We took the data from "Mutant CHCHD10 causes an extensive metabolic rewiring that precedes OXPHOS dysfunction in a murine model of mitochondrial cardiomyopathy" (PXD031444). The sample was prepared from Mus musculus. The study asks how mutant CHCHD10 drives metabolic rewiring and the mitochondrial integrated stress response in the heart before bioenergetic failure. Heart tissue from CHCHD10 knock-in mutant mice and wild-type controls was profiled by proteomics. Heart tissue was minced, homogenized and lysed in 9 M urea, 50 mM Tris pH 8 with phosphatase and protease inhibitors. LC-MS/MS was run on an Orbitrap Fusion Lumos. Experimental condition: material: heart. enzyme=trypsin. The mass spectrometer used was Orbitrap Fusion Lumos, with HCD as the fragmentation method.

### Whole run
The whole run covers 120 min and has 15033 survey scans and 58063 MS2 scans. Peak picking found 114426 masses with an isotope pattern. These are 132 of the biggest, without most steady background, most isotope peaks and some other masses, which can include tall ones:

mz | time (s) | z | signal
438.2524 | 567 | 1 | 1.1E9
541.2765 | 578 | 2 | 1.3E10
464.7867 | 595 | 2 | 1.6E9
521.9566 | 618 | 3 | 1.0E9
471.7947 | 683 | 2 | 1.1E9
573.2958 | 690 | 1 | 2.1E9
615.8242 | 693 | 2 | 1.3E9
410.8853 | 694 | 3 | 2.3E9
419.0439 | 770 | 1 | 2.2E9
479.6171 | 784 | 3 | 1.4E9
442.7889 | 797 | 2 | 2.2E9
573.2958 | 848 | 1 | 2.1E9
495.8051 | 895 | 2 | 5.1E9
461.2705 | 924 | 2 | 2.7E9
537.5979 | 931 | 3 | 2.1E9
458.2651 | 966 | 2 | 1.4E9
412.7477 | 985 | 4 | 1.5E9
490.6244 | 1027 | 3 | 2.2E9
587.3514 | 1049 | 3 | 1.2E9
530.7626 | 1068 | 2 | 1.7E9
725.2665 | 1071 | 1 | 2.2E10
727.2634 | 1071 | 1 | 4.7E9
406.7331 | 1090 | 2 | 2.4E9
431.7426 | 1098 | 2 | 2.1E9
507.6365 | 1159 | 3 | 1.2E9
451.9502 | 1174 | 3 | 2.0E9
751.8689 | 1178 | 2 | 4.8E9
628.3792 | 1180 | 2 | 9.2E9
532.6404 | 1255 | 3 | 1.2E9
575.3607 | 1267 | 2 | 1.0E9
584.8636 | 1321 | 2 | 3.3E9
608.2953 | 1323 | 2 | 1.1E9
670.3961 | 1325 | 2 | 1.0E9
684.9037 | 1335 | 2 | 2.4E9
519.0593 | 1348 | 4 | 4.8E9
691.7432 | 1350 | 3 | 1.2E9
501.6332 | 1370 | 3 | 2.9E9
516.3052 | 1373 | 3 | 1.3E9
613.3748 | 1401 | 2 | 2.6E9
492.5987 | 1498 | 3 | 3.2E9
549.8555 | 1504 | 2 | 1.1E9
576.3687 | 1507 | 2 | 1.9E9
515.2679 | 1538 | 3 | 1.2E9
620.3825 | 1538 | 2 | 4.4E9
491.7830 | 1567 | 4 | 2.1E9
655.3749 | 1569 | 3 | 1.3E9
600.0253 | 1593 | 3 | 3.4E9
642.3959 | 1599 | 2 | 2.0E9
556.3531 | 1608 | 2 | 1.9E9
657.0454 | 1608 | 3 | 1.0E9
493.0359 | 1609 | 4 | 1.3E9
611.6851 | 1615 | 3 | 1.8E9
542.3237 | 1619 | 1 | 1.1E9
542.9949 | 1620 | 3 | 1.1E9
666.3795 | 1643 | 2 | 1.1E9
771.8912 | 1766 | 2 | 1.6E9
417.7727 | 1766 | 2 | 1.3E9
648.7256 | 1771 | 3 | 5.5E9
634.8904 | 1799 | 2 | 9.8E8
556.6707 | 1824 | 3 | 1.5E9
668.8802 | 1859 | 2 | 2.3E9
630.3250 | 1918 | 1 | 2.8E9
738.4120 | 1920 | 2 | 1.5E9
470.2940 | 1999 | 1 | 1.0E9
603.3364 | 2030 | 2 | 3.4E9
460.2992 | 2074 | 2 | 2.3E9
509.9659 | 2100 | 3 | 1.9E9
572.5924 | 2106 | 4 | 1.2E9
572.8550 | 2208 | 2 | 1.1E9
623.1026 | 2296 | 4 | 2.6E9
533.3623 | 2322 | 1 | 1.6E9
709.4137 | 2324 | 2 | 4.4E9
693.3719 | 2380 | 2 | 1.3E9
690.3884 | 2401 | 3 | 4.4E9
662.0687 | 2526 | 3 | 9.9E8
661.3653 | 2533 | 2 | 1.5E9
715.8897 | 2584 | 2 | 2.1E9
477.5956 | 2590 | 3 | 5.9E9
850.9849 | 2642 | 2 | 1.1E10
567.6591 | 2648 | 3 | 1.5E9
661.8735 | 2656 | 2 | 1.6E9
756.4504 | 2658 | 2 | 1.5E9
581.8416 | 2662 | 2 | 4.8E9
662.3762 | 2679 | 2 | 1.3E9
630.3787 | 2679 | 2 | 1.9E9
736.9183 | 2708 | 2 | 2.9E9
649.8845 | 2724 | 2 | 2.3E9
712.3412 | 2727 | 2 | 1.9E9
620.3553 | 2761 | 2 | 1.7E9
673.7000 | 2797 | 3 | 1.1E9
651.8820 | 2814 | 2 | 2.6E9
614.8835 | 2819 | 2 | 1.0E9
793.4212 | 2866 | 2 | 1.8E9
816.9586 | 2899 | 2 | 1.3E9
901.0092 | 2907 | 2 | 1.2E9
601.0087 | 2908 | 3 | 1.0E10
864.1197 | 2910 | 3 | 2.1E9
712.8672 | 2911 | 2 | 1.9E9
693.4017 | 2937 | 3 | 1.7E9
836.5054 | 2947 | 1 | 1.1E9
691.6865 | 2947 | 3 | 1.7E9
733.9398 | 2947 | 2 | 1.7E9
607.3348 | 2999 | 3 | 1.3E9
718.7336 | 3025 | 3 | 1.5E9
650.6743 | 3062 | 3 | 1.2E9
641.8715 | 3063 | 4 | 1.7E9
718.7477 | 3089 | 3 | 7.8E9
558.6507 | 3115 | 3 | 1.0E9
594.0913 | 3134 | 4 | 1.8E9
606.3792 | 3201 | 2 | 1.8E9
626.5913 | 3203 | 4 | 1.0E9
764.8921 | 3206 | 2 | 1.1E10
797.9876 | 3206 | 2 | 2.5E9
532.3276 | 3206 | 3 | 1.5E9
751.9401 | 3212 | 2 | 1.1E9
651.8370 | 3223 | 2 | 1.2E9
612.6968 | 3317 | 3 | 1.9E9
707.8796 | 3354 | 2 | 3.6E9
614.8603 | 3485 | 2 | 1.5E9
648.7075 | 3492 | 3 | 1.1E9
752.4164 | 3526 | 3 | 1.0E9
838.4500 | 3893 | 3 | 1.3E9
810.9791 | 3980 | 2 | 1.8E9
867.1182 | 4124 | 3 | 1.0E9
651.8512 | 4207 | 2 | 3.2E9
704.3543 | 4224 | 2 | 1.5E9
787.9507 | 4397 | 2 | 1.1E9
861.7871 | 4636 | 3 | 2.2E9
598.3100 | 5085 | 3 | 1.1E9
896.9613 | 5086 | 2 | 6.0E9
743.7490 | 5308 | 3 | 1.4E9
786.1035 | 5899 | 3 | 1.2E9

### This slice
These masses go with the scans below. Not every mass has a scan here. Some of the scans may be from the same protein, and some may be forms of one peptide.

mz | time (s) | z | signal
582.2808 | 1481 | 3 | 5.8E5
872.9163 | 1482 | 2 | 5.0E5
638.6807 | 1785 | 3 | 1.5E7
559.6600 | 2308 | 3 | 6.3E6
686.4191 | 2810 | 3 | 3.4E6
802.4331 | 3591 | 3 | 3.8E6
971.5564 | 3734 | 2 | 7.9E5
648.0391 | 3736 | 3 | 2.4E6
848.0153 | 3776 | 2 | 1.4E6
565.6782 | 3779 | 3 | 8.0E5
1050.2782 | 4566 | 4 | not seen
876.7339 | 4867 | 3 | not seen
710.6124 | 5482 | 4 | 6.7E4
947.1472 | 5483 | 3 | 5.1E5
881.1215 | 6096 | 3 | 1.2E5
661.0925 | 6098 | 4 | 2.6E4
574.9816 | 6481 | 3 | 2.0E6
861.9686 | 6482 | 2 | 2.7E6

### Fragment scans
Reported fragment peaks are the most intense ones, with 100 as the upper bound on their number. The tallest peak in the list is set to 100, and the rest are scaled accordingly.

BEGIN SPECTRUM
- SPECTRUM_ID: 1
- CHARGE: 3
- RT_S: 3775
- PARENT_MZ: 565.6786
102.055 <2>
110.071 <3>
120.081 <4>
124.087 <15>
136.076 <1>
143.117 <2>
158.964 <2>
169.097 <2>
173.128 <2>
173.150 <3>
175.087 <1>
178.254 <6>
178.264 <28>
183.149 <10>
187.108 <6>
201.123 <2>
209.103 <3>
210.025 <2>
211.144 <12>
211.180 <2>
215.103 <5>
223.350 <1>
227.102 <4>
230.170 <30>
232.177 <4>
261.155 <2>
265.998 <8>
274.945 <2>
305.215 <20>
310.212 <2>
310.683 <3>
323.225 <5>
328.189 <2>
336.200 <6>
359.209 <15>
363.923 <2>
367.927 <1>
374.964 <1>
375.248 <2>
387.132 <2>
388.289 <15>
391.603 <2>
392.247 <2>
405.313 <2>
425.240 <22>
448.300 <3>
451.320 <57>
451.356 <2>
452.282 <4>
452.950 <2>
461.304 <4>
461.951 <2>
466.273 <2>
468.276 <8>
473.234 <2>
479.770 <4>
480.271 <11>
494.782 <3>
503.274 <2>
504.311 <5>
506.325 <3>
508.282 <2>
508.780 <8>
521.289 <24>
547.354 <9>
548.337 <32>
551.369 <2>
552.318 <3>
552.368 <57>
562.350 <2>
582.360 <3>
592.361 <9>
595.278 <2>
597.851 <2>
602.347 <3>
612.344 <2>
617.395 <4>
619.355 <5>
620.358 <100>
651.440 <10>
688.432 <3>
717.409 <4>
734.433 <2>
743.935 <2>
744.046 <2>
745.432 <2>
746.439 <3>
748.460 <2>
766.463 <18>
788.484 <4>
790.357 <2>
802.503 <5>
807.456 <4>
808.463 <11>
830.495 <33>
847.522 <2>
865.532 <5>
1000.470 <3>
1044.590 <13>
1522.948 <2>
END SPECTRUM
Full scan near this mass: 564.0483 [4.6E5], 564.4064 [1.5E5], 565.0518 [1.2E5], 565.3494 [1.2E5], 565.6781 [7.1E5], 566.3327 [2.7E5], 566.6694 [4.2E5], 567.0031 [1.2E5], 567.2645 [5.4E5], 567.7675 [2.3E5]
Call: [TMTpro]-SEVPLVDVTK[TMTpro] - 0.99
Protein: Unconventional myosin-Ib (Myo1b, P46735)
Fragment ions: b3 = 620.358 | y1 = 451.320 | y2 = 552.368 | b5 = 830.495 | b2 = 521.289 | internal PLVD = 425.240 | cleaved tag = 305.215 | y4 = 766.463 | b7 = 1044.590 | internal PL = 211.144 | internal PL-CO = 183.149 | y3 = 651.440 | a3 = 592.361 | internal VD-CO = 187.108 | a5 = 802.503 | y5 = 865.532 | internal VD = 215.103 | b4 = 717.409 | b3-H2O = 602.347 | b1 = 392.247 | imm E = 102.055 | internal VPL = 310.212 | internal VT = 201.123 | b2-H2O = 503.274 | y5-H2O = 847.522 | internal VT-CO = 173.128 | internal LVD = 328.189

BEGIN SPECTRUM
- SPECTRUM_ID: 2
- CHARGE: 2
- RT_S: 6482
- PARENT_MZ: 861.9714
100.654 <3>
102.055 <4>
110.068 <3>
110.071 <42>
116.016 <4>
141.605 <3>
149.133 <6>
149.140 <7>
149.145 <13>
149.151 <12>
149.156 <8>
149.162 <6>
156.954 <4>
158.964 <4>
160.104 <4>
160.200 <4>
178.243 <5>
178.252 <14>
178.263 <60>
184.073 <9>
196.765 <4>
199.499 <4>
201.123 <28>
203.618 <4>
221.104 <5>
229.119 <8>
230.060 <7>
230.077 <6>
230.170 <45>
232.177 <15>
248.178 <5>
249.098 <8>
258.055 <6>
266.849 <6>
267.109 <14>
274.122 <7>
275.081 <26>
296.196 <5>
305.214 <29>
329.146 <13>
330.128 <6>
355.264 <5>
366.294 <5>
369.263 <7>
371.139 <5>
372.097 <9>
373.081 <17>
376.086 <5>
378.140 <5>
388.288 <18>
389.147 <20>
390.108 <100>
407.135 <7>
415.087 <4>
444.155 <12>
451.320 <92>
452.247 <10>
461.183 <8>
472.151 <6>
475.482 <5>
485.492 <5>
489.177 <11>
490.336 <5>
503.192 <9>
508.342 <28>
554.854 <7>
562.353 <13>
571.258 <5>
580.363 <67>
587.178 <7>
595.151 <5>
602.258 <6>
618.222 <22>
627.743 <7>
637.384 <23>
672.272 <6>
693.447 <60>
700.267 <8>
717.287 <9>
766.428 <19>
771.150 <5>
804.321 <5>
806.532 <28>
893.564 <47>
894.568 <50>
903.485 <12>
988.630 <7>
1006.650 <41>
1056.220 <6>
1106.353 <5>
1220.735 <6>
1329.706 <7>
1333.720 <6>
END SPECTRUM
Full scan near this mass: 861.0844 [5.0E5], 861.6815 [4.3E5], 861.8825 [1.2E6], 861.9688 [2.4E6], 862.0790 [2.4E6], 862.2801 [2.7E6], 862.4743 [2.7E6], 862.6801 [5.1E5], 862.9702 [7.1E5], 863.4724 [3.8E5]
Call: DIC[Carbamidomethyl]NDVLSLLEK[TMTpro] - 0.99
Protein: 14-3-3 protein zeta/delta (Ywhaz, P63101)
Fragment ions: internal C[Carbamidomethyl]ND = 390.108 | y1 = 451.320 | y2 = 580.363 | y3 = 693.447 | y5 isotope = 894.568 | y5 = 893.564 | y6 = 1006.650 | cleaved tag = 305.214 | y4 = 806.532 | a2 = 201.123 | b5 = 618.222 | b3 = 389.147 | internal NDV = 329.146 | y2-H2O = 562.353 | internal C[Carbamidomethyl]NDV = 489.177 | b4 = 503.192 | b6 = 717.287 | b6-NH3 = 700.267 | b2 = 229.119 | y6-H2O = 988.630 | y8 = 1220.735 | b3-H2O = 371.139 | imm E = 102.055

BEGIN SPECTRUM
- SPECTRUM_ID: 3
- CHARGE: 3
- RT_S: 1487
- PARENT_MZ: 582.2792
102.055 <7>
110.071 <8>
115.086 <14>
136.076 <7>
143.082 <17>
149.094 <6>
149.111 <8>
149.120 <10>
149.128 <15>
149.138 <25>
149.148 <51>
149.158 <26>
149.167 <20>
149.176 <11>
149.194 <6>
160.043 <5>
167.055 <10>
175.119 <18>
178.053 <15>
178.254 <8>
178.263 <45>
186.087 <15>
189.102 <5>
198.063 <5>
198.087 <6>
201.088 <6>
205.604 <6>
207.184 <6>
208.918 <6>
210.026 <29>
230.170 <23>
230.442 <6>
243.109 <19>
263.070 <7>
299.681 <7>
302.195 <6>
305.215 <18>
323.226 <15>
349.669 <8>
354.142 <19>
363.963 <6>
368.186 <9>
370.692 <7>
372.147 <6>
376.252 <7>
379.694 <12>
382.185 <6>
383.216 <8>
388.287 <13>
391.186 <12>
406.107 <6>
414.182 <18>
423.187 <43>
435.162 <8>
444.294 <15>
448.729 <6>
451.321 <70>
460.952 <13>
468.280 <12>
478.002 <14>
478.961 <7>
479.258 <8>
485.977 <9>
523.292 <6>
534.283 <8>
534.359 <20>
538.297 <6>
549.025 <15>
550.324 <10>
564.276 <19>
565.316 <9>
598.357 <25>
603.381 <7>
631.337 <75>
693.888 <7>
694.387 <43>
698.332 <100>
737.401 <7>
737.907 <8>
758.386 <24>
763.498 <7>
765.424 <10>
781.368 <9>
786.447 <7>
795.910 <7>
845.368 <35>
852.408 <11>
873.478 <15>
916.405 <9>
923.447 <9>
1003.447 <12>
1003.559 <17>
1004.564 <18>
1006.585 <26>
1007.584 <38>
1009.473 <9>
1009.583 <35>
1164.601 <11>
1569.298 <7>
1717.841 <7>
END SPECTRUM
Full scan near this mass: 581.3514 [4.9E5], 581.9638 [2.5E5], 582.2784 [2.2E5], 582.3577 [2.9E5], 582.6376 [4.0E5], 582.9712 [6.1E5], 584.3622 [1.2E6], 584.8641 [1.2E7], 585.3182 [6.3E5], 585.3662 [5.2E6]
Call: [TMTpro]-YDDM[Oxidation]AAC[Carbamidomethyl]M[Oxidation]K[TMTpro] - 0.99
Protein: 14-3-3 protein zeta/delta (Ywhaz, P63101)
Fragment ions: b3 = 698.332 | y1 = 451.321 | y3-CH4SO = 694.387 | b4 = 845.368 | y2 = 598.357 | y3 = 758.386 | y2-CH4SO = 534.359 | cleaved tag = 305.215 | y3++ = 379.694 | b1 = 468.280 | b5-CH4SO = 852.408 | y4-CH4SO = 765.424 | b6-CH4SO = 923.447 | b5 = 916.405 | b4-CH4SO = 781.368 | imm Y = 136.076 | y2++ = 299.681

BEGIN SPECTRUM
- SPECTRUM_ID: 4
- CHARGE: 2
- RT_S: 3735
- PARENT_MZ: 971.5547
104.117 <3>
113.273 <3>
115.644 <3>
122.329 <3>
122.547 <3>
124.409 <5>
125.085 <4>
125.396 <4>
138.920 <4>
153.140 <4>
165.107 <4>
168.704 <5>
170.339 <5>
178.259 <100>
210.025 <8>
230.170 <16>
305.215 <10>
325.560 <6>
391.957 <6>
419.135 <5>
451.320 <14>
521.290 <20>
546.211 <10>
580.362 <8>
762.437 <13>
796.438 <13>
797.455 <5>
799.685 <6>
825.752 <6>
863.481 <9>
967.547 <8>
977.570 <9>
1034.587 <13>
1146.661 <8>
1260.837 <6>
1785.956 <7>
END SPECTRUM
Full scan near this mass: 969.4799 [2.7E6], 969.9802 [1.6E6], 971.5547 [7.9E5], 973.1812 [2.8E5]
Call: [TMTpro]-TDLQTLGLSEEK[TMTpro] - 0.99
Protein: COMM domain-containing protein 7 (Commd7, Q8BG94)
Fragment ions: b2 = 521.290 | y1 = 451.320 | b4 = 762.437 | y4 = 796.438 | cleaved tag = 305.215 | b5 = 863.481 | y2 = 580.362 | b8 = 1146.661

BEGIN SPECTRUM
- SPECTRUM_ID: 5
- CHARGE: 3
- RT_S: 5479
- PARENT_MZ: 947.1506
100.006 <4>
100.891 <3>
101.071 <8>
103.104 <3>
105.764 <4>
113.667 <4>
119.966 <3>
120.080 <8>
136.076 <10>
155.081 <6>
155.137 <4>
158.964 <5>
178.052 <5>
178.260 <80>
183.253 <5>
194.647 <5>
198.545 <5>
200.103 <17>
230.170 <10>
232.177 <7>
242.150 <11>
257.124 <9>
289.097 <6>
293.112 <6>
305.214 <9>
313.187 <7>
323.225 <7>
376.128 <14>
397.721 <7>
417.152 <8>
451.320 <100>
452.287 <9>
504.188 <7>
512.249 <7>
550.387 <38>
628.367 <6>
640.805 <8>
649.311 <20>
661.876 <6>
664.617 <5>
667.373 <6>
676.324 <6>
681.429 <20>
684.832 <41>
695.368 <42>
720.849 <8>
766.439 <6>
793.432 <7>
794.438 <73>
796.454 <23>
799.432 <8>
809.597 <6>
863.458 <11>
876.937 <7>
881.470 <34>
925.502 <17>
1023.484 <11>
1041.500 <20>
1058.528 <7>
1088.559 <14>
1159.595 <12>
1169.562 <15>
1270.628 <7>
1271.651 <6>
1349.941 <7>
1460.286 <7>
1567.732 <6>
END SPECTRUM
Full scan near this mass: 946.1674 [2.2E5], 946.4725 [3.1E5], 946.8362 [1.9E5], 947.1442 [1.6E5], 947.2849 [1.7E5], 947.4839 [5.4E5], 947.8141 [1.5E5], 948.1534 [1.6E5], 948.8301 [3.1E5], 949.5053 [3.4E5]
Call: [TMTpro]-FNEVSC[Carbamidomethyl]QQAAIQAYEDMVK[TMTpro] - 0.99
Protein: Ferroptosis suppressor protein 1 (Aifm2, Q8BUE4)
Fragment ions: y1 = 451.320 | b4 = 794.438 | b3 = 695.368 | y2 = 550.387 | b5 = 881.470 | y4 = 796.454 | b6 = 1041.500 | y3 = 681.429 | internal QA = 200.103 | y5 = 925.502 | b7 = 1169.562 | y6 = 1088.559 | internal SC[Carbamidomethyl]Q = 376.128 | y7 = 1159.595 | internal IQ = 242.150 | b5-H2O = 863.458 | imm Y = 136.076 | internal QQ = 257.124 | cleaved tag = 305.214 | b1 = 452.287 | imm F = 120.080 | internal C[Carbamidomethyl]QQ = 417.152 | imm Q = 101.071 | internal SC[Carbamidomethyl]QQ = 504.188 | internal AIQ = 313.187 | y8-NH3 = 1270.628 | a4 = 766.439 | internal YE = 293.112 | a3 = 667.373 | internal C[Carbamidomethyl]Q = 289.097

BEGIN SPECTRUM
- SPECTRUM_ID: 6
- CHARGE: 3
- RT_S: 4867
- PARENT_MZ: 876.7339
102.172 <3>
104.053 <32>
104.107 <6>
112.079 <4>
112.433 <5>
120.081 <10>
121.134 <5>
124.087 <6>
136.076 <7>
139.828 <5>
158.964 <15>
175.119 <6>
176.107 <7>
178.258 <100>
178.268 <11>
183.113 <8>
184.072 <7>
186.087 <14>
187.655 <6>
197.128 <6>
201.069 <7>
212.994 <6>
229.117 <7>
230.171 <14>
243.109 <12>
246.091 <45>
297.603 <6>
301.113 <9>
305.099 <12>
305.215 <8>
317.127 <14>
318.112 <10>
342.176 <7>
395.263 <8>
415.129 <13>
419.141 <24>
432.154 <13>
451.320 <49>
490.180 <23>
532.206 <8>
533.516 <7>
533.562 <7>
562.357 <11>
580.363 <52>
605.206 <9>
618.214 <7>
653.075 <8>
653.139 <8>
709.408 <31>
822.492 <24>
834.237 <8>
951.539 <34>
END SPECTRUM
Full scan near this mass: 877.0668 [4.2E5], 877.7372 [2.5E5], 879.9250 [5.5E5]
Call: [Acetyl]-MMNADMDAVDAENQVELEEK[TMTpro] - 0.90
Protein: Short coiled-coil protein (Scoc, Q78YZ6)
Fragment ions: y2 = 580.363 | y1 = 451.320 | internal MN = 246.091 | y5 = 951.539 | imm M = 104.053 | y3 = 709.408 | b3 = 419.141 | y4 = 822.492 | b4 = 490.180 | internal MNA = 317.127 | internal NA = 186.087 | internal MNAD = 432.154 | internal NQ = 243.109 | b2 = 305.099 | y2-H2O = 562.357 | internal ADM = 318.112 | b5 = 605.206 | internal NAD = 301.113 | cleaved tag = 305.215 | b7-NH3 = 834.237 | internal NQV = 342.176 | internal VE = 229.117

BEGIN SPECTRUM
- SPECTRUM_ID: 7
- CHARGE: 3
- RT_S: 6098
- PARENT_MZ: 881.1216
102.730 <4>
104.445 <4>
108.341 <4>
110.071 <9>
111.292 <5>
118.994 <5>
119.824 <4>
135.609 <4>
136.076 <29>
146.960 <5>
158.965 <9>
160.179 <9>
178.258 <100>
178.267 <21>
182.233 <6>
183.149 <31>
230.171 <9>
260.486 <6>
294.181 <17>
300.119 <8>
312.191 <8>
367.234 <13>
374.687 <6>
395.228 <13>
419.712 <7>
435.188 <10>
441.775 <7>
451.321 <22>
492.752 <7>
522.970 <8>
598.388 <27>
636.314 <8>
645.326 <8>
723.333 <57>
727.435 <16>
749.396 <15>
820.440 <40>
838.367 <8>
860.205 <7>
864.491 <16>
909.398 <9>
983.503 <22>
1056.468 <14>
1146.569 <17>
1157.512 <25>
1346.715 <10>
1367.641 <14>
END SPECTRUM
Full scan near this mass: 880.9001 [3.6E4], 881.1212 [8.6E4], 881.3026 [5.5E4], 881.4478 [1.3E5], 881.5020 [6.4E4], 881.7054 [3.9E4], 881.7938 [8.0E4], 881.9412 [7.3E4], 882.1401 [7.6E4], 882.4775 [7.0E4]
Call: [TMTpro]-DESLAYYIENQFHEFK[TMTpro] - 0.99
Protein: Transferrin receptor protein 1 (Tfrc, Q62351)
Fragment ions: b5 = 820.440 | imm Y = 136.076 | y2 = 598.388 | y1 = 451.321 | b6 = 983.503 | b7 = 1146.569 | y4 = 864.491 | y3 = 727.435 | b4 = 749.396 | imm H = 110.071 | b3 = 636.314

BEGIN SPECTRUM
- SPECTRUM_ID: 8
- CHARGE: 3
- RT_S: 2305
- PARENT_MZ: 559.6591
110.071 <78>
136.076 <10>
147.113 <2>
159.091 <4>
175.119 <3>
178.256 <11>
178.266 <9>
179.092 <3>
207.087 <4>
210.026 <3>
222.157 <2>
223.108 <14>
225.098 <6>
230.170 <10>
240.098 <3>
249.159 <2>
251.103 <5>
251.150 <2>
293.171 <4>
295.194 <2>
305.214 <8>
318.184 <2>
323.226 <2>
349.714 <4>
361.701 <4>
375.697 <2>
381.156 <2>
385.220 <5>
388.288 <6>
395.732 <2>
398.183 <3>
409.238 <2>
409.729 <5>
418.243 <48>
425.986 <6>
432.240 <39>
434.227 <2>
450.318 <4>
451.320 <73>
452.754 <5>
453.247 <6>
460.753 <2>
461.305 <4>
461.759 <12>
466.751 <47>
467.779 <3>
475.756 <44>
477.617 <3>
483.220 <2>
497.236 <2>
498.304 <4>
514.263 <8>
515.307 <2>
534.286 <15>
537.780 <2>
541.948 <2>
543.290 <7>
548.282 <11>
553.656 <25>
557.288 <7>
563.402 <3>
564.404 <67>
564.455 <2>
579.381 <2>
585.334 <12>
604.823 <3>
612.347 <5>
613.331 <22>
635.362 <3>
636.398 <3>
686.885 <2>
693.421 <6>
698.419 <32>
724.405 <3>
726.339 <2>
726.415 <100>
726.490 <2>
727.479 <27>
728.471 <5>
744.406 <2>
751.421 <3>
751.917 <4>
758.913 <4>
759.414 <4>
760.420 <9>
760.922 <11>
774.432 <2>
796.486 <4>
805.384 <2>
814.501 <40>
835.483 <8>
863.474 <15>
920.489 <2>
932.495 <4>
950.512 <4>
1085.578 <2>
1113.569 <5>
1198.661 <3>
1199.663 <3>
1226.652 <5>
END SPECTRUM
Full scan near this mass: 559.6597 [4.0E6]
Call: IDREVLHSYLK[TMTpro] - 0.99
Protein: Mitochondrial-processing peptidase subunit alpha (Pmpca, Q9DC61)
Fragment ions: b6 = 726.415 | imm H = 110.071 | y1 = 451.320 | y2 = 564.404 | b8-H2O++ = 466.751 | b8++ = 475.756 | y4 = 814.501 | b7++ = 432.240 | a6 = 698.419 | precursor-H2O+++ = 553.656 | b5 = 613.331 | b7 = 863.474 | internal SY-CO = 223.108 | a5 = 585.334 | b9-H2O++ = 548.282 | imm Y = 136.076 | cleaved tag = 305.214 | a7 = 835.483 | b4 = 514.263 | b9++ = 557.288 | internal HS = 225.098 | internal SY = 251.103 | b9 = 1113.569 | b10 = 1226.652 | b3 = 385.220 | internal REVL = 498.304 | internal HS-H2O = 207.087 | b8-H2O = 932.495 | y4-H2O = 796.486 | b8 = 950.512 | b10-H2O++ = 604.823 | a10 isotope = 1199.663 | a10 = 1198.661 | a9 = 1085.578 | internal LH = 251.150 | b4-NH3 = 497.236

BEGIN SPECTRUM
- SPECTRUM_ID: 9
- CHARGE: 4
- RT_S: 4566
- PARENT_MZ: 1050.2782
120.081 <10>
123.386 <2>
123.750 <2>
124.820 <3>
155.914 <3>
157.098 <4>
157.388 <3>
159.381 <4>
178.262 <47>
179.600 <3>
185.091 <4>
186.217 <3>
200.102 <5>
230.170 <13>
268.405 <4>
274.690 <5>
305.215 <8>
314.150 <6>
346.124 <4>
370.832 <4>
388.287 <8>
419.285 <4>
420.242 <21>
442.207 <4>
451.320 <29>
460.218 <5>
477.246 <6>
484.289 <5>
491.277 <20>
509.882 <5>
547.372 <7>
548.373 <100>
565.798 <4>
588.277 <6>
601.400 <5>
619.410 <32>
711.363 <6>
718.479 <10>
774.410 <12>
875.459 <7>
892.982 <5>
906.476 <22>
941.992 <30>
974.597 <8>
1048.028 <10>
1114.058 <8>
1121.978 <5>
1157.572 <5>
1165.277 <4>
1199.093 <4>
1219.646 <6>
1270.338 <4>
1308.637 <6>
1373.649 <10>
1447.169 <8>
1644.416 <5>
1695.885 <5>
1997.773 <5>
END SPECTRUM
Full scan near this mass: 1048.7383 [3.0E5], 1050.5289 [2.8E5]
Call: unidentified
Seems to contain ions of: [TMTpro]-DAPWTSNSSEK[TMTpro]APDMSSSEEFPSFGAQVAPK[TMTpro] [z=4] - y1 = 451.320 | b2 = 491.277 | y2 = 548.373 | y3 = 619.410 | y4 = 718.479 | b4 = 774.410 | b5 = 875.459 | y7 = 974.597

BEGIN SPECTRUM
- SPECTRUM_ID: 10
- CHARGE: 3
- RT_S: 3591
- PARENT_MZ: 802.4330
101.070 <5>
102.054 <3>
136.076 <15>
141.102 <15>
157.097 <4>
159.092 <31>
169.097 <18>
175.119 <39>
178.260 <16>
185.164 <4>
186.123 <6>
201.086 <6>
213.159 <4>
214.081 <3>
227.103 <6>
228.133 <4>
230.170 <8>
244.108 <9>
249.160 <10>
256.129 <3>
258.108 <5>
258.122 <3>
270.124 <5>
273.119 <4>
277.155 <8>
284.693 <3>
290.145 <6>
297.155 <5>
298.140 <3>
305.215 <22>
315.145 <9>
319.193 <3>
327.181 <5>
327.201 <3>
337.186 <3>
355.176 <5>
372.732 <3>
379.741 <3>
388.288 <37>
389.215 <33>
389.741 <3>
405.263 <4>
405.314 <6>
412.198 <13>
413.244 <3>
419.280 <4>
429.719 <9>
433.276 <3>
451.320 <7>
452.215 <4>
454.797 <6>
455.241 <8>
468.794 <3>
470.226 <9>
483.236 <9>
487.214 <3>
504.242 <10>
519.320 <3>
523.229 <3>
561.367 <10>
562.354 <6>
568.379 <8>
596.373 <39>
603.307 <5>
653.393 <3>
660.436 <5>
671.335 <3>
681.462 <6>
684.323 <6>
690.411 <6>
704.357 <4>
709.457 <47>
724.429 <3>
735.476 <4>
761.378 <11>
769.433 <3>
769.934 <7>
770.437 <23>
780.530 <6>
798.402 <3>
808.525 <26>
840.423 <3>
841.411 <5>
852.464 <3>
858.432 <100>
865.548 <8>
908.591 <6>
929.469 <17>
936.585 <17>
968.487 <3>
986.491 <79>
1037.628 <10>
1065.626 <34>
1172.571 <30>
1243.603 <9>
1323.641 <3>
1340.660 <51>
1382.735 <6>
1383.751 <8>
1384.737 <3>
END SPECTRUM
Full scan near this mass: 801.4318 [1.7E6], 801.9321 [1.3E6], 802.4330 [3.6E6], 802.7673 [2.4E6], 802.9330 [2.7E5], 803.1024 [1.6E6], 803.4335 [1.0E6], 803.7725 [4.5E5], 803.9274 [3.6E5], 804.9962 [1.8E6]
Call: K[TMTpro]YLVGAEPAWGAPGTVDVDR - 0.99
Protein: Mitochondrial-processing peptidase subunit alpha (Pmpca, Q9DC61)
Fragment ions: y8 = 858.432 | y10 = 986.491 | y13 = 1340.660 | b3 = 709.457 | b2 = 596.373 | y1 = 175.119 | b7 = 1065.626 | y3 = 389.215 | imm W = 159.092 | y11 = 1172.571 | b4 = 808.525 | cleaved tag = 305.215 | internal PA = 169.097 | b6 = 936.585 | y9 = 929.469 | internal PA-CO = 141.102 | imm Y = 136.076 | internal PAWG = 412.198 | y7 = 761.378 | a7 = 1037.628 | y4 = 504.242 | internal YL-CO = 249.160 | y4-NH3++ = 244.108 | internal AWG = 315.145 | internal PGTVD = 470.226 | y8++ = 429.719 | y12 = 1243.603 | internal PAWGA = 483.236 | b5 = 865.548 | a2 = 568.379 | internal YL = 277.155 | internal EP = 227.103 | a6 = 908.591 | a4 = 780.530 | a3 = 681.462 | internal AE = 201.086 | y2 = 290.145 | a1 = 405.314 | y8-NH3 = 841.411 | internal GAE = 258.108 | y5 = 603.307 | internal PAW = 355.176 | y2-NH3 = 273.119 | internal LV-CO = 185.164 | internal VGA = 228.133 | internal LV = 213.159 | y6 = 704.357 | internal VG = 157.097 | imm E = 102.054 | b6++ = 468.794 | b5++ = 433.276 | internal AEP = 298.140 | internal AW = 258.122 | y8-H2O = 840.423 | internal PGT = 256.129 | y10-H2O = 968.487 | y13-NH3 = 1323.641 | y4-NH3 = 487.214

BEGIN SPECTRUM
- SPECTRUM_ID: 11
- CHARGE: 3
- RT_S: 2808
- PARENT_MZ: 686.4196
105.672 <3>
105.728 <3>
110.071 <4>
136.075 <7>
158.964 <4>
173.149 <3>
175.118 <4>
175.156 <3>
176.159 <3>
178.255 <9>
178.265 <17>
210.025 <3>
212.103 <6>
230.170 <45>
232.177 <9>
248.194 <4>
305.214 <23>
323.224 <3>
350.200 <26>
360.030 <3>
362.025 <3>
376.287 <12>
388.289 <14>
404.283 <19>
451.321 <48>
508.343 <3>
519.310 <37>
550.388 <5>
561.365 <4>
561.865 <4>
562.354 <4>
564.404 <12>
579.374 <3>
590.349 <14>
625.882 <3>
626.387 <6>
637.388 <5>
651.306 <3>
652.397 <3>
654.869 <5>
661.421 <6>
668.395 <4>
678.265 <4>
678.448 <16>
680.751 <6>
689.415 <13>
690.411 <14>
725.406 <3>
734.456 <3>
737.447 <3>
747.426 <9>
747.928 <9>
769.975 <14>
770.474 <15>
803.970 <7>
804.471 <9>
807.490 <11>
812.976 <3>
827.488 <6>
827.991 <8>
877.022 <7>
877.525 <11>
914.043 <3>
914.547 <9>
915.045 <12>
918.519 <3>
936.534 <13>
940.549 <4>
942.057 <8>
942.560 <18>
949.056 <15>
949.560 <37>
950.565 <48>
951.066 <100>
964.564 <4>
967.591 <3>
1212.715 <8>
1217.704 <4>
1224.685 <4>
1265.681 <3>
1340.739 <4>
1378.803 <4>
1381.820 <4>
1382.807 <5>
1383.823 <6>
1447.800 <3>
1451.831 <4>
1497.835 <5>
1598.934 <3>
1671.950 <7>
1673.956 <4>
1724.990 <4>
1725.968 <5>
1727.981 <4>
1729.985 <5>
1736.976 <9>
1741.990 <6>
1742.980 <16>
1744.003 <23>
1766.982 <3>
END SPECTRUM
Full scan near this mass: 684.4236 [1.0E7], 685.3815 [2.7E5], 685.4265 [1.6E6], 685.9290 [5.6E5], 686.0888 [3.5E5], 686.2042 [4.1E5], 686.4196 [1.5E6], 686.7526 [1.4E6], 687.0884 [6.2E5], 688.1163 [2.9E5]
Call: [TMTpro]-VDAVK[TMTpro]EENLK[TMTpro] - 0.99
Protein: Short coiled-coil protein (Scoc, Q78YZ6)
Fragment ions: y1 = 451.321 | b2 = 519.310 | cleaved tag = 305.214 | b1 = 404.283 | y3 = 678.448 | y8++ isotope = 770.474 | b3 = 590.349 | b7++ = 690.411 | y8++ = 769.975 | y5 = 936.534 | b4 = 689.415 | a1 = 376.287 | y2 = 564.404 | y4 = 807.490 | b8++ isotope = 747.928 | b9++ isotope = 804.471 | b8++ = 747.426 | y9++ isotope = 827.991 | b9++ = 803.970 | y9++ = 827.488 | y3-NH3 = 661.421 | a3 = 562.354 | b5++ isotope = 561.865 | b5++ = 561.365 | y5-H2O = 918.519 | b6++ = 625.882 | y7++ = 734.456

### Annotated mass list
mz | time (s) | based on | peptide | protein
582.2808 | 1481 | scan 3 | [TMTpro]-YDDM[Oxidation]AAC[Carbamidomethyl]M[Oxidation]K[TMTpro] | Ywhaz
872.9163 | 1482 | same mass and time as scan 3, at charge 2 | [TMTpro]-YDDM[Oxidation]AAC[Carbamidomethyl]M[Oxidation]K[TMTpro] | Ywhaz
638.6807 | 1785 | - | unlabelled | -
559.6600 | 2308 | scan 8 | IDREVLHSYLK[TMTpro] | Pmpca
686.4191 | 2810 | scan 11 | [TMTpro]-VDAVK[TMTpro]EENLK[TMTpro] | Scoc
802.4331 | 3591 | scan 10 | K[TMTpro]YLVGAEPAWGAPGTVDVDR | Pmpca
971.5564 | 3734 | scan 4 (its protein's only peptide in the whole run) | [TMTpro]-TDLQTLGLSEEK[TMTpro] | Commd7 (rests on one peptide)
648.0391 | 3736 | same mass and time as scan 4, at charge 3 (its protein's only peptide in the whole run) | [TMTpro]-TDLQTLGLSEEK[TMTpro] | Commd7 (rests on one peptide)
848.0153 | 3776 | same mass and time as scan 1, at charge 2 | [TMTpro]-SEVPLVDVTK[TMTpro] | Myo1b
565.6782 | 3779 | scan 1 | [TMTpro]-SEVPLVDVTK[TMTpro] | Myo1b
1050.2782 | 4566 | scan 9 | unlabelled | -
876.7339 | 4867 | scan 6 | [Acetyl]-MMNADMDAVDAENQVELEEK[TMTpro] | Scoc
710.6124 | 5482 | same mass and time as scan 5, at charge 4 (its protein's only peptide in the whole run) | [TMTpro]-FNEVSC[Carbamidomethyl]QQAAIQAYEDMVK[TMTpro] | Aifm2 (rests on one peptide)
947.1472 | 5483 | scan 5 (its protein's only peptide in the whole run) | [TMTpro]-FNEVSC[Carbamidomethyl]QQAAIQAYEDMVK[TMTpro] | Aifm2 (rests on one peptide)
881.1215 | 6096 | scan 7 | [TMTpro]-DESLAYYIENQFHEFK[TMTpro] | Tfrc
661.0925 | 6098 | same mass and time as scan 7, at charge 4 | [TMTpro]-DESLAYYIENQFHEFK[TMTpro] | Tfrc
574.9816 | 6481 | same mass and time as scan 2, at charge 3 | DIC[Carbamidomethyl]NDVLSLLEK[TMTpro] | Ywhaz
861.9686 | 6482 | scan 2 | DIC[Carbamidomethyl]NDVLSLLEK[TMTpro] | Ywhaz

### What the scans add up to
- Scans 2 and 3: 2 peptides of 14-3-3 protein zeta/delta (Ywhaz, P63101). These scans cover residues 19-27 and 92-103 of its 245 residues.
- Scans 6 and 11: 2 peptides of Short coiled-coil protein (Scoc, Q78YZ6). These scans cover residues 44-63 and 84-93 of its 125 residues.
- Scans 8 and 10: 2 peptides of Mitochondrial-processing peptidase subunit alpha (Pmpca, Q9DC61). These scans cover residues 232-242 and 268-287 of its 524 residues.